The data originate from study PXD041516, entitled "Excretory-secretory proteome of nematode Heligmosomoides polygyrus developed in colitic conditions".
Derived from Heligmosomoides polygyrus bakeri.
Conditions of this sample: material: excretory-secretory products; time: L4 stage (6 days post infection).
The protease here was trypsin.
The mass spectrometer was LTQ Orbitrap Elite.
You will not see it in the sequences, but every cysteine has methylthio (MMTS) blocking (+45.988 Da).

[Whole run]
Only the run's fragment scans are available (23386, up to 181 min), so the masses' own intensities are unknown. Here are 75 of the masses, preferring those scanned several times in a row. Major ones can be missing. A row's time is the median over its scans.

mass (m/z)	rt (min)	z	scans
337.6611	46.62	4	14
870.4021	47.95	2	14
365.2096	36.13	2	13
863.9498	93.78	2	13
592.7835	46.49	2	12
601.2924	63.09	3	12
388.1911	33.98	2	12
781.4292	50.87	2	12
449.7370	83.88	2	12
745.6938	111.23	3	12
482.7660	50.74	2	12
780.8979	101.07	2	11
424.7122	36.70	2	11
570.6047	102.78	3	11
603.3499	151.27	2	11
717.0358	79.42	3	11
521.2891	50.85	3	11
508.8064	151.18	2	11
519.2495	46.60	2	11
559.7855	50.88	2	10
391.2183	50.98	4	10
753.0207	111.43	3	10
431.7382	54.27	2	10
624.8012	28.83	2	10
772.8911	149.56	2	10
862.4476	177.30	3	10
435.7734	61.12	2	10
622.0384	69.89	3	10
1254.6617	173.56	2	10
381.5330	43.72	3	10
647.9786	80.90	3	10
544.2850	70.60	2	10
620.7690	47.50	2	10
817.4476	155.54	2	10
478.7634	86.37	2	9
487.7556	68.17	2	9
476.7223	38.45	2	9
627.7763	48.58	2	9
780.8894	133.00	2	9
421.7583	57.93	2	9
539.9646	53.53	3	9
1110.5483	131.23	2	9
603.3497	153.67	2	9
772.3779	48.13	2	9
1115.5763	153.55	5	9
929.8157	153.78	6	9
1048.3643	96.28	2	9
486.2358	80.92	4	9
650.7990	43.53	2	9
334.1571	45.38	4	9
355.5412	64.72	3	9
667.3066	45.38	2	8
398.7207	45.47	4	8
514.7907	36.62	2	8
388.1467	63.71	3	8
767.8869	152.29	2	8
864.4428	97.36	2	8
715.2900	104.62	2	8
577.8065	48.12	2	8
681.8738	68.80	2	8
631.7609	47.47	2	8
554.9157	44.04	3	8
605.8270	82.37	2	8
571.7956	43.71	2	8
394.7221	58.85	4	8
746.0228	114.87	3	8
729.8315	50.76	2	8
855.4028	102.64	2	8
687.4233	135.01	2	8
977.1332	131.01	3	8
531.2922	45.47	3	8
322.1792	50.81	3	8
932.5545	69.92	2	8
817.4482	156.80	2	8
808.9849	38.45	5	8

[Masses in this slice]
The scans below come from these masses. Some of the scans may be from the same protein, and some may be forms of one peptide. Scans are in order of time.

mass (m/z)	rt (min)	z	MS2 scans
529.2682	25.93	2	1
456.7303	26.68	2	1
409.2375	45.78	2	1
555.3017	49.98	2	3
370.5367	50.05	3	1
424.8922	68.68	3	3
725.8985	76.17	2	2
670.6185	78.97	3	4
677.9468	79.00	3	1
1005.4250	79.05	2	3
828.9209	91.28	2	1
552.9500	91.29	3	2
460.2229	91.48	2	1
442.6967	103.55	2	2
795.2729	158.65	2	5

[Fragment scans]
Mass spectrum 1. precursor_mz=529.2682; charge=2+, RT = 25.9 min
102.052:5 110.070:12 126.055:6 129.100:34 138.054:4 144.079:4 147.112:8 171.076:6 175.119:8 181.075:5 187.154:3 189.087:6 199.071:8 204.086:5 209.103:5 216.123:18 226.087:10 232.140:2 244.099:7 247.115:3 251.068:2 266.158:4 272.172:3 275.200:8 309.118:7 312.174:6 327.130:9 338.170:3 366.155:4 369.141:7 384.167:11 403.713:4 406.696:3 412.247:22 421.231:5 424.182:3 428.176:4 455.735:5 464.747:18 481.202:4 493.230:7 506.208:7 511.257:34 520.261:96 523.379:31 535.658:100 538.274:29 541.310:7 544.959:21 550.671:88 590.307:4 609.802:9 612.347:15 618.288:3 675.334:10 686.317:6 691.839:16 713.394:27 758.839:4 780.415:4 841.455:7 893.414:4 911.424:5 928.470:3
Sequence: ESQTAEHKK
Conf.: 99%
Source protein: EGF-like domain-containing protein (HPBE_LOCUS12017, A0A183FUV5)
What each peak is: 110.070 -> Imm-H | 147.112 -> y1 | 189.087 -> a2 | 199.071 -> b2-H2O | 327.130 -> b3-H2O | 421.231 -> y7++ | 428.176 -> b4-H2O | 464.747 -> y8++ | 520.261 -> p-H2O++ | 541.310 -> y4 | 612.347 -> y5 | 713.394 -> y6 | 841.455 -> y7 | 893.414 -> b8-H2O | 911.424 -> b8

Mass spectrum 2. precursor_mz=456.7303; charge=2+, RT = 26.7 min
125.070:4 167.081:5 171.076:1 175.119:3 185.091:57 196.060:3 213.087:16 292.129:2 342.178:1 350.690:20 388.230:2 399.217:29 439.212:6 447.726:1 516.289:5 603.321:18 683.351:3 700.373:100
Sequence: DPPSQNVR
Conf.: 99%
Source protein: EGF-like domain-containing protein (HPBE_LOCUS12017, A0A183FUV5)
What each peak is: 175.119 -> y1 | 185.091 -> a2 | 213.087 -> b2 | 292.129 -> b3-H2O | 342.178 -> y6-NH3++ | 350.690 -> y6++ | 388.230 -> y3 | 399.217 -> y7++ | 447.726 -> p-H2O++ | 516.289 -> y4 | 603.321 -> y5 | 683.351 -> y6-NH3 | 700.373 -> y6

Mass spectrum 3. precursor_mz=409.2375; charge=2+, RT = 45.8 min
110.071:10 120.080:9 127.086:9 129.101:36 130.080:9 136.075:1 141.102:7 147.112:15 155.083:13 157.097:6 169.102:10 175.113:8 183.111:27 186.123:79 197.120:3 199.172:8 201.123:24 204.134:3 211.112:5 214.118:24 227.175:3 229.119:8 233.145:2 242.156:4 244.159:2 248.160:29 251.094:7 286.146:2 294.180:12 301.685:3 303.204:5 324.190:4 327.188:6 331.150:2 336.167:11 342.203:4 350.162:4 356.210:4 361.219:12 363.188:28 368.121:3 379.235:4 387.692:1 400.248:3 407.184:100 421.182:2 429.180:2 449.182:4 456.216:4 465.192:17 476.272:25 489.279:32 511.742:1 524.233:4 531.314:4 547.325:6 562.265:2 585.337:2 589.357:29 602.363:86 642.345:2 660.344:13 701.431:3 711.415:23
Sequence: EVLIDTK
Conf.: 95%
Source protein: Transthyretin-like family protein (HPBE_LOCUS26383, A0A183GUL4)
What each peak is: 129.101 -> y1-H2O | 147.112 -> y1 | 201.123 -> a2 | 229.119 -> b2 | 248.160 -> y2 | 324.190 -> b3-H2O | 342.203 -> b3 | 363.188 -> y3 | 476.272 -> y4 | 589.357 -> y5

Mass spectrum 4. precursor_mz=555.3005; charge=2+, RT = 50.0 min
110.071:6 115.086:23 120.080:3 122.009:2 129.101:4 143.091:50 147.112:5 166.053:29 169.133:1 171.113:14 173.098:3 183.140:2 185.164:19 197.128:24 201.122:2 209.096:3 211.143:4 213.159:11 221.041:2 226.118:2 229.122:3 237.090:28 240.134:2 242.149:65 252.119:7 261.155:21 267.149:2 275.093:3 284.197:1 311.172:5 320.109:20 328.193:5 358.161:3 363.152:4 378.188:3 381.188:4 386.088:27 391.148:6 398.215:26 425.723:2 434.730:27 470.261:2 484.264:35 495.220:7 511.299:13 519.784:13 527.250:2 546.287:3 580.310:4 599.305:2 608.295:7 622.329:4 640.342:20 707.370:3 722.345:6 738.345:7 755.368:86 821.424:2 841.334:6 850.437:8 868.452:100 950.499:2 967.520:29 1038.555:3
Sequence: AAVLDELHNK
Conf.: 99%
Source protein: EGF-like domain-containing protein (HPBE_LOCUS12017, A0A183FUV5)
What each peak is: 110.071 -> Imm-H | 115.086 -> a2 | 129.101 -> y1-H2O | 147.112 -> y1 | 171.113 -> int AV | 185.164 -> int VL-CO | 213.159 -> int VL | 242.149 -> b3 | 261.155 -> y2 | 284.197 -> int AVL | 358.161 -> int LDE | 378.188 -> y6++ | 381.188 -> y3-NH3 | 398.215 -> y3 | 425.723 -> y7-H2O++ | 434.730 -> y7++ | 470.261 -> b5 | 484.264 -> y8++ | 495.220 -> int DELH | 511.299 -> y4 | 519.784 -> y9++ | 599.305 -> b6 | 622.329 -> y5-H2O | 640.342 -> y5 | 738.345 -> y6-NH3 | 755.368 -> y6 | 850.437 -> y7-H2O | 868.452 -> y7 | 950.499 -> y8-NH3 | 967.520 -> y8 | 1038.555 -> y9

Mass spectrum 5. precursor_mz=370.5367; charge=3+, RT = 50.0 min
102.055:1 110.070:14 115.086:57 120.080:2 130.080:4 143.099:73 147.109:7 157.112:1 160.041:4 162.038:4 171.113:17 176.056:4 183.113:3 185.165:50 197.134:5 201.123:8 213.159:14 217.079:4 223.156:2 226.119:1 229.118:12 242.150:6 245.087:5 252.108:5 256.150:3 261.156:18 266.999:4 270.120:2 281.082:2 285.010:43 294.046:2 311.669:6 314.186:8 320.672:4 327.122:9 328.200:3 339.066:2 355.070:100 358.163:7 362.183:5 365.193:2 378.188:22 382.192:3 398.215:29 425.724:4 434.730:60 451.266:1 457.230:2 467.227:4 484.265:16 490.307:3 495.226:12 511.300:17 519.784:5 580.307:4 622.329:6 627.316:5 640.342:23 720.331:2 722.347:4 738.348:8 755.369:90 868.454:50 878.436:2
The same neutral mass as scan 4, in a different charge state and at about the same time. Shared peaks include that scan's y4, y5, y6, y6++, y7, y7++, y8++ and y9++.
Sequence: AAVLDELHNK
Conf.: 99%
Source protein: EGF-like domain-containing protein (HPBE_LOCUS12017, A0A183FUV5)
What each peak is: 102.055 -> Imm-E | 110.070 -> Imm-H | 115.086 -> a2 | 171.113 -> int AV | 185.165 -> int VL-CO | 201.123 -> int LD-CO | 213.159 -> int VL | 229.118 -> int LD | 242.150 -> b3 | 252.108 -> int HN | 261.156 -> y2 | 311.669 -> y5-H2O++ | 320.672 -> y5++ | 358.163 -> int LDE | 365.193 -> int LHN | 378.188 -> y6++ | 398.215 -> y3 | 425.724 -> y7-H2O++ | 434.730 -> y7++ | 457.230 -> int VLDE | 484.265 -> y8++ | 511.300 -> y4 | 519.784 -> y9++ | 622.329 -> y5-H2O | 640.342 -> y5 | 738.348 -> y6-NH3 | 755.369 -> y6 | 868.454 -> y7

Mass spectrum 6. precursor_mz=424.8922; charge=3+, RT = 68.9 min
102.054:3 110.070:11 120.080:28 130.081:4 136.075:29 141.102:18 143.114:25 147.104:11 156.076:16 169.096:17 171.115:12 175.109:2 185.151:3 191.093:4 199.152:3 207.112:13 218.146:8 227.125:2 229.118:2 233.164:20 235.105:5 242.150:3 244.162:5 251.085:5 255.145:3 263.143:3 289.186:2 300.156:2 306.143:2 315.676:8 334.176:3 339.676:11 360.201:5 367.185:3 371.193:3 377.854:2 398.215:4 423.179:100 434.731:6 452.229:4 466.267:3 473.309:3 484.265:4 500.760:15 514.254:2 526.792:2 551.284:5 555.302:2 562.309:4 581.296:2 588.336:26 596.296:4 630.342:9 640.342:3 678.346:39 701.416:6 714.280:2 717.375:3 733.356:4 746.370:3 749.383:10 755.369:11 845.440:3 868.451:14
Relative to scan 5, this peptide measures about 163.07 Da heavier. Recurring here: scan 5's y3, y5, y6, y7, y7++ and y8++.
Sequence: YAAVLDELHNK
Conf.: 90%
Source protein: EGF-like domain-containing protein (HPBE_LOCUS12017, A0A183FUV5)
What each peak is: 102.054 -> Imm-E | 110.070 -> Imm-H | 136.075 -> Imm-Y | 207.112 -> a2 | 235.105 -> b2 | 306.143 -> b3 | 398.215 -> y3 | 434.731 -> y7++ | 484.265 -> y8++ | 555.302 -> y10++ | 640.342 -> y5 | 755.369 -> y6 | 868.451 -> y7

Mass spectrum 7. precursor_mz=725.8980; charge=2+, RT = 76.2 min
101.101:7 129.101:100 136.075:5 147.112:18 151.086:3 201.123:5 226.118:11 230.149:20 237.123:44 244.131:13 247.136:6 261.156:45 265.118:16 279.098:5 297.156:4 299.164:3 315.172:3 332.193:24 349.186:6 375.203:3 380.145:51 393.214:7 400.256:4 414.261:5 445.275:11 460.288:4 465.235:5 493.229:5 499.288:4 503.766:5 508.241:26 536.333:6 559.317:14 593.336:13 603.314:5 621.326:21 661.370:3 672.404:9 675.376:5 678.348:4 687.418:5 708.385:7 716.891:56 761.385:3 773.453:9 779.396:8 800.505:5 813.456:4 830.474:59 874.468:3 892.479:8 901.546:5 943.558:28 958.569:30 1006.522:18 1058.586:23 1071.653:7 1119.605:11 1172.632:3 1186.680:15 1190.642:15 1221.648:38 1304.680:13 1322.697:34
Sequence: KTYDIGTLNLANK
Conf.: 99%
Source protein: Transthyretin-like family protein (HPBE_LOCUS26383, A0A183GUL4)
What each peak is: 129.101 -> y1-H2O | 136.075 -> Imm-Y | 147.112 -> y1 | 230.149 -> b2 | 237.123 -> int TY-CO | 244.131 -> y2-NH3 | 261.156 -> y2 | 265.118 -> int TY | 279.098 -> int YD | 332.193 -> y3 | 375.203 -> b3-H2O | 380.145 -> int TYD | 393.214 -> b3 | 445.275 -> y4 | 493.229 -> int TYDI | 503.766 -> b9++ | 508.241 -> b4 | 559.317 -> y5 | 603.314 -> b5-H2O | 621.326 -> b5 | 672.404 -> y6 | 678.348 -> b6 | 716.891 -> p-H2O++ | 761.385 -> b7-H2O | 773.453 -> y7 | 779.396 -> b7 | 830.474 -> y8 | 874.468 -> b8-H2O | 892.479 -> b8 | 943.558 -> y9 | 1006.522 -> b9 | 1058.586 -> y10 | 1119.605 -> b10 | 1172.632 -> b11-H2O | 1190.642 -> b11 | 1221.648 -> y11 | 1304.680 -> b12 | 1322.697 -> y12

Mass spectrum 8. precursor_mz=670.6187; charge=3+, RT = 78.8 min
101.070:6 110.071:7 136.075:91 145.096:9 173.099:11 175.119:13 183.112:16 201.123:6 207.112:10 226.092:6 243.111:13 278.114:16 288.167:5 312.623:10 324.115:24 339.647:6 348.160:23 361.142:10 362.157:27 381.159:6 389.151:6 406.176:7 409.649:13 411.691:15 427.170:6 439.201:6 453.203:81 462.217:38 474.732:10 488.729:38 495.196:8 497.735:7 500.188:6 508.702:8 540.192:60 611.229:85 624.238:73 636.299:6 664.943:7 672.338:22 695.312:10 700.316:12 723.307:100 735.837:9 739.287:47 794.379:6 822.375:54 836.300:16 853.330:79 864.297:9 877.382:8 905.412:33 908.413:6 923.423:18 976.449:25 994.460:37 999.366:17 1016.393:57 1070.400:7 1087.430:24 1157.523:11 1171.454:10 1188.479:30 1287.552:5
Sequence: DAHGNEVVTAYNQASECR
Conf.: 99%
Source protein: EGF-like domain-containing protein (HPBE_LOCUS12017, A0A183FUV5)
What each peak is: 101.070 -> Imm-Q | 110.071 -> Imm-H | 136.075 -> Imm-Y | 175.119 -> y1 | 183.112 -> int VT-H2O | 201.123 -> int VT | 243.111 -> int NQ | 278.114 -> int YN | 312.623 -> b6++ | 324.115 -> y2 | 361.142 -> y6-H2O++ | 362.157 -> b7++ | 411.691 -> b8++ | 427.170 -> y7++ | 462.217 -> b9++ | 488.729 -> b10-H2O++ | 495.196 -> b5 | 497.735 -> b10++ | 500.188 -> y8-NH3++ | 508.702 -> y8++ | 540.192 -> y4 | 611.229 -> y5 | 624.238 -> b6 | 664.943 -> p-NH3+++ | 695.312 -> a7 | 700.316 -> b13++ | 723.307 -> b7 | 735.837 -> b14++ | 739.287 -> y6 | 794.379 -> a8 | 822.375 -> b8 | 836.300 -> y7-NH3 | 853.330 -> y7 | 905.412 -> b9-H2O | 923.423 -> b9 | 976.449 -> b10-H2O | 994.460 -> b10 | 999.366 -> y8-NH3 | 1016.393 -> y8 | 1070.400 -> y9-NH3 | 1087.430 -> y9 | 1157.523 -> b11 | 1171.454 -> y10-NH3 | 1188.479 -> y10 | 1287.552 -> y11

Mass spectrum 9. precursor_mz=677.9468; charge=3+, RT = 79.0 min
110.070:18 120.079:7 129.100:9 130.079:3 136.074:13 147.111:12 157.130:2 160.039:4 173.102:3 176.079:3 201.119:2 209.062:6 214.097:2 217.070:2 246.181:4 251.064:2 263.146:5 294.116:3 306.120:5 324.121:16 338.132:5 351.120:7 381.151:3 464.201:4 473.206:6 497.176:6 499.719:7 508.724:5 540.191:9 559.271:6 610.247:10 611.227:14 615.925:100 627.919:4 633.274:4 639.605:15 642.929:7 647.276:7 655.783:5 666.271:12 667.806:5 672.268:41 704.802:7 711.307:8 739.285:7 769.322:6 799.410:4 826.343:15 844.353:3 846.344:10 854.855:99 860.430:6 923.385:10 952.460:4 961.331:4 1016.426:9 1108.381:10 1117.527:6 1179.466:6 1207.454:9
Compared with scan 8, the neutral mass is about 21.98 Da heavier. Shared peaks include that scan's y4, y5 and y6. Moved by the same mass, divided by the ion's charge: that scan's b8 to 844.353, b9++ to 473.206, b10++ to 508.724, b13++ to 711.307.
Sequence: DAHGNEVVTAYNQASECR and a sodium ion in place of a proton (+21.982 Da), position not fixed by the fragments
Conf.: 90%
Source protein: EGF-like domain-containing protein (HPBE_LOCUS12017, A0A183FUV5)
What each peak is: 110.070 -> Imm-H | 136.074 -> Imm-Y | 306.120 -> y5++ | 381.151 -> b4 | 464.201 -> b9-H2O++ | 473.206 -> b9++ | 499.719 -> b10-H2O++ | 508.724 -> b10++ | 540.191 -> y4 | 611.227 -> y5 | 615.925 -> y16+++ | 639.605 -> y17+++ | 647.276 -> b12++ | 672.268 -> p-NH3+++ | 711.307 -> b13++ | 739.285 -> y6 | 769.322 -> y13++ | 826.343 -> y14++ | 844.353 -> b8 | 846.344 -> b16-NH3++ | 854.855 -> b16++ | 923.385 -> y16++

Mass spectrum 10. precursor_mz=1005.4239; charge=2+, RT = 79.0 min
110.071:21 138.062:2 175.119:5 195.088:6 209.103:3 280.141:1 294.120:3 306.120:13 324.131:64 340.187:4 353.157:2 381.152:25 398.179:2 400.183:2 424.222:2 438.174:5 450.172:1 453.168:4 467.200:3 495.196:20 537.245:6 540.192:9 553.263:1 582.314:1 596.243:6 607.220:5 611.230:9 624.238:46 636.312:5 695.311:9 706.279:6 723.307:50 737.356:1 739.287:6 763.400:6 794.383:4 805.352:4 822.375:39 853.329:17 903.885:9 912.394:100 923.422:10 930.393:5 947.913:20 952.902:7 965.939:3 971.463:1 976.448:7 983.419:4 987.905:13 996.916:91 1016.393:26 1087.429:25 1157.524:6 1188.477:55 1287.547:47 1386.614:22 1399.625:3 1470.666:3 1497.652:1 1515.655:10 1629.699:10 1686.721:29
Same neutral mass as scan 8, in a different charge state and at about the same time. The peaks in common include scan 8's y4, y5, y6, y7, y8, y9, y10 and y11.
Sequence: DAHGNEVVTAYNQASECR
Conf.: 99%
Source protein: EGF-like domain-containing protein (HPBE_LOCUS12017, A0A183FUV5)
What each peak is: 110.071 -> Imm-H | 175.119 -> y1 | 195.088 -> int HG | 209.103 -> int AH | 306.120 -> b3-H2O | 324.131 -> b3 | 353.157 -> a4 | 381.152 -> b4 | 400.183 -> int GNEV | 438.174 -> int HGNE | 467.200 -> a5 | 495.196 -> b5 | 540.192 -> y4 | 596.243 -> a6 | 611.230 -> y5 | 624.238 -> b6 | 695.311 -> a7 | 706.279 -> b7-NH3 | 723.307 -> b7 | 739.287 -> y6 | 794.383 -> a8 | 805.352 -> b8-NH3 | 822.375 -> b8 | 853.329 -> y7 | 903.885 -> y16-NH3++ | 912.394 -> y16++ | 923.422 -> b9 | 947.913 -> y17++ | 976.448 -> b10-H2O | 996.916 -> p-NH3++ | 1016.393 -> y8 | 1087.429 -> y9 | 1157.524 -> b11 | 1188.477 -> y10 | 1287.547 -> y11 | 1386.614 -> y12 | 1399.625 -> b13 | 1470.666 -> b14 | 1497.652 -> y13-H2O | 1515.655 -> y13 | 1629.699 -> y14

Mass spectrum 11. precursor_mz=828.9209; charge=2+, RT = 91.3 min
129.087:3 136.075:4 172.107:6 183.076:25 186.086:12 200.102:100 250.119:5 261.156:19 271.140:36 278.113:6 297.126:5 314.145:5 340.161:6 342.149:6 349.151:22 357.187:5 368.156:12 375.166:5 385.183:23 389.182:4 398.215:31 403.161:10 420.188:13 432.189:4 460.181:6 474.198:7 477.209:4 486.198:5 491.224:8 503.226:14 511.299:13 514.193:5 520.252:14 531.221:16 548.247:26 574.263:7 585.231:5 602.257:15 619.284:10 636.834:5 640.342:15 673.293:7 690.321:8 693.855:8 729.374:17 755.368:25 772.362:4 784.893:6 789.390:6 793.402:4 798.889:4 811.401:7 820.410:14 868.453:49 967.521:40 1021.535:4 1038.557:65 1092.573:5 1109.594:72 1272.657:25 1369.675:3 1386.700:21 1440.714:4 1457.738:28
Against scan 6, the neutral mass is about 384.17 Da heavier. The peaks in common include that scan's y3, y5, y6 and y7. Shifted by that mass: scan 6's b2 to 619.284 (b6 here), b3 to 690.321 (b7 here).
Sequence: AQANYAAVLDELHNK
Conf.: 99%
Source protein: EGF-like domain-containing protein (HPBE_LOCUS12017, A0A183FUV5)
What each peak is: 136.075 -> Imm-Y | 172.107 -> a2 | 183.076 -> b2-NH3 | 186.086 -> int AN | 200.102 -> b2 | 250.119 -> int NY-CO | 261.156 -> y2 | 271.140 -> b3 | 278.113 -> int NY | 314.145 -> int QAN | 349.151 -> int ANY | 357.187 -> a4 | 368.156 -> b4-NH3 | 385.183 -> b4 | 398.215 -> y3 | 420.188 -> int ANYA | 477.209 -> int QANY | 511.299 -> y4 | 520.252 -> a5 | 531.221 -> b5-NH3 | 548.247 -> b5 | 602.257 -> b6-NH3 | 619.284 -> b6 | 636.834 -> y11++ | 640.342 -> y5 | 673.293 -> b7-NH3 | 690.321 -> b7 | 693.855 -> y12++ | 729.374 -> y13++ | 755.368 -> y6 | 772.362 -> b8-NH3 | 784.893 -> y14-NH3++ | 789.390 -> b8 | 793.402 -> y14++ | 820.410 -> p-NH3++ | 868.453 -> y7 | 967.521 -> y8 | 1021.535 -> y9-NH3 | 1038.557 -> y9 | 1092.573 -> y10-NH3 | 1109.594 -> y10 | 1272.657 -> y11 | 1369.675 -> y12-NH3 | 1386.700 -> y12 | 1440.714 -> y13-NH3 | 1457.738 -> y13

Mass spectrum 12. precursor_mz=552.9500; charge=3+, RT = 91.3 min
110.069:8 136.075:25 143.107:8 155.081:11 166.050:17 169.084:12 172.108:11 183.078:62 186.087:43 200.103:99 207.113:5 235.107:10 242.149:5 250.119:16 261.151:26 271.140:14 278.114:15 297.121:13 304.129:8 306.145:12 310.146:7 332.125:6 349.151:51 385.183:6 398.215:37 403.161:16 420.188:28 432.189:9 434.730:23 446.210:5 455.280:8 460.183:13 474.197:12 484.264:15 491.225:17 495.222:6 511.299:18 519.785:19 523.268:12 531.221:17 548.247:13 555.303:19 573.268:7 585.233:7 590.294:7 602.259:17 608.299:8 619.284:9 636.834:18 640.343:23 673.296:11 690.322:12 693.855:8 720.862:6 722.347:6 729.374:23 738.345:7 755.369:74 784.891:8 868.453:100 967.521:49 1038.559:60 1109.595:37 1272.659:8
The same neutral mass as scan 11, at another charge and at about the same time. Recurring here: that scan's y7, y8, y9, y10, y11, y11++, y12++ and y13++.
Sequence: AQANYAAVLDELHNK
Conf.: 99%
Source protein: EGF-like domain-containing protein (HPBE_LOCUS12017, A0A183FUV5)
What each peak is: 110.069 -> Imm-H | 136.075 -> Imm-Y | 172.108 -> a2 | 183.078 -> b2-NH3 | 186.087 -> int AN | 200.103 -> b2 | 207.113 -> int YA-CO | 235.107 -> int YA | 242.149 -> int AAV | 250.119 -> int NY-CO | 271.140 -> b3 | 278.114 -> int NY | 306.145 -> int YAA | 349.151 -> int ANY | 385.183 -> b4 | 398.215 -> y3 | 420.188 -> int ANYA | 434.730 -> y7++ | 484.264 -> y8++ | 495.222 -> int DELH | 511.299 -> y4 | 519.785 -> y9++ | 531.221 -> b5-NH3 | 548.247 -> b5 | 555.303 -> y10++ | 602.259 -> b6-NH3 | 619.284 -> b6 | 636.834 -> y11++ | 640.343 -> y5 | 673.296 -> b7-NH3 | 690.322 -> b7 | 693.855 -> y12++ | 720.862 -> y13-NH3++ | 729.374 -> y13++ | 738.345 -> y6-NH3 | 755.369 -> y6 | 784.891 -> y14-NH3++ | 868.453 -> y7 | 967.521 -> y8 | 1038.559 -> y9 | 1109.595 -> y10 | 1272.659 -> y11

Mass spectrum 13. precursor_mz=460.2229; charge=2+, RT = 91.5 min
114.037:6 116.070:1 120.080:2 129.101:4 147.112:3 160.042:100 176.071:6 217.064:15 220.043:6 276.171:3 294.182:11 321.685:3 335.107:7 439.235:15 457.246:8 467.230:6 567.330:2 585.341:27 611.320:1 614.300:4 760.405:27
Sequence: unidentified

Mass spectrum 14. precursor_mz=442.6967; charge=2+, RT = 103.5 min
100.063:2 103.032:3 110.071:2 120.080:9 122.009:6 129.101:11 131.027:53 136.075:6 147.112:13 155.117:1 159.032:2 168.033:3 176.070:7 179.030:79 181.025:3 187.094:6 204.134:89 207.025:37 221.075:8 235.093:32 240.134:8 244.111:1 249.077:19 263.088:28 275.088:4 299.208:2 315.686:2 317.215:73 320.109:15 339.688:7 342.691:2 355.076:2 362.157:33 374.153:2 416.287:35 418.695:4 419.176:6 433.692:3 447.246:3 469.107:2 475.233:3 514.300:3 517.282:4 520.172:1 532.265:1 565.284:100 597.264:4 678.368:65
Sequence: GCLCVIGK
Conf.: 99%
Source protein: EGF-like domain-containing protein (HPBE_LOCUS12017, A0A183FUV5)
What each peak is: 129.101 -> y1-H2O | 147.112 -> y1 | 179.030 -> a2 | 204.134 -> y2 | 207.025 -> b2 | 235.093 -> int CL-CO | 263.088 -> int CL | 299.208 -> y3-H2O | 317.215 -> y3 | 320.109 -> b3 | 339.688 -> y6++ | 362.157 -> int LCV | 416.287 -> y4 | 419.176 -> int CVIG | 433.692 -> p-H2O++ | 469.107 -> b4 | 565.284 -> y5 | 678.368 -> y6

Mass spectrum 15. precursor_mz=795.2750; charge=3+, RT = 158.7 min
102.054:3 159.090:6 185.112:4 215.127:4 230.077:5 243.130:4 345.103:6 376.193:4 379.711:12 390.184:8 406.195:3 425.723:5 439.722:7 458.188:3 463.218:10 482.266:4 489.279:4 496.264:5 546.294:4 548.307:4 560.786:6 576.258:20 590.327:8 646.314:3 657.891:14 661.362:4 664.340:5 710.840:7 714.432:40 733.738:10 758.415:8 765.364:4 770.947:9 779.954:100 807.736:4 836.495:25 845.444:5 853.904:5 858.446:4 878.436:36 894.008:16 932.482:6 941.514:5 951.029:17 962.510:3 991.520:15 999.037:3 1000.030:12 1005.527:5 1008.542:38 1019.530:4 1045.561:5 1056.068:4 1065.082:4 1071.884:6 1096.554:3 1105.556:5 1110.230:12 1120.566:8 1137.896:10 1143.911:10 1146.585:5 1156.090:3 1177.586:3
Sequence: not identified

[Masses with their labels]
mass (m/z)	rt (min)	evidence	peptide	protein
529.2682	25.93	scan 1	ESQTAEHKK	EGF-like domain-containing protein (A0A183FUV5)
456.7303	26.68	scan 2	DPPSQNVR	EGF-like domain-containing protein (A0A183FUV5)
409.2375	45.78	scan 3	EVLIDTK	Transthyretin-like family protein (A0A183GUL4)
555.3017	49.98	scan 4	AAVLDELHNK	EGF-like domain-containing protein (A0A183FUV5)
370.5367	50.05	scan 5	AAVLDELHNK	EGF-like domain-containing protein (A0A183FUV5)
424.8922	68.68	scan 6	YAAVLDELHNK	EGF-like domain-containing protein (A0A183FUV5)
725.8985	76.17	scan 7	KTYDIGTLNLANK	Transthyretin-like family protein (A0A183GUL4)
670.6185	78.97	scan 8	DAHGNEVVTAYNQASECR	EGF-like domain-containing protein (A0A183FUV5)
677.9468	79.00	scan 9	DAHGNEVVTAYNQASECR and a sodium ion in place of a proton (+21.982 Da), position not fixed by the fragments	EGF-like domain-containing protein (A0A183FUV5)
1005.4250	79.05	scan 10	DAHGNEVVTAYNQASECR	EGF-like domain-containing protein (A0A183FUV5)
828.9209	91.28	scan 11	AQANYAAVLDELHNK	EGF-like domain-containing protein (A0A183FUV5)
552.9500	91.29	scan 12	AQANYAAVLDELHNK	EGF-like domain-containing protein (A0A183FUV5)
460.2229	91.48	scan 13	unlabelled	-
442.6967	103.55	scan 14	GCLCVIGK	EGF-like domain-containing protein (A0A183FUV5)
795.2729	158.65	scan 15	unlabelled	-

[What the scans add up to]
- Scans 1, 2, 4, 5, 6, 8, 9, 10, 11, 12 and 14: 7 peptides of EGF-like domain-containing protein (HPBE_LOCUS12017, A0A183FUV5). These scans cover residues 125-133, 164-181, 211-218, 225-239 and 253-260 of its 291 residues.
- Scans 3 and 7: 2 peptides of Transthyretin-like family protein (HPBE_LOCUS26383, A0A183GUL4). These scans cover residues 75-81 and 142-154 of its 164 residues.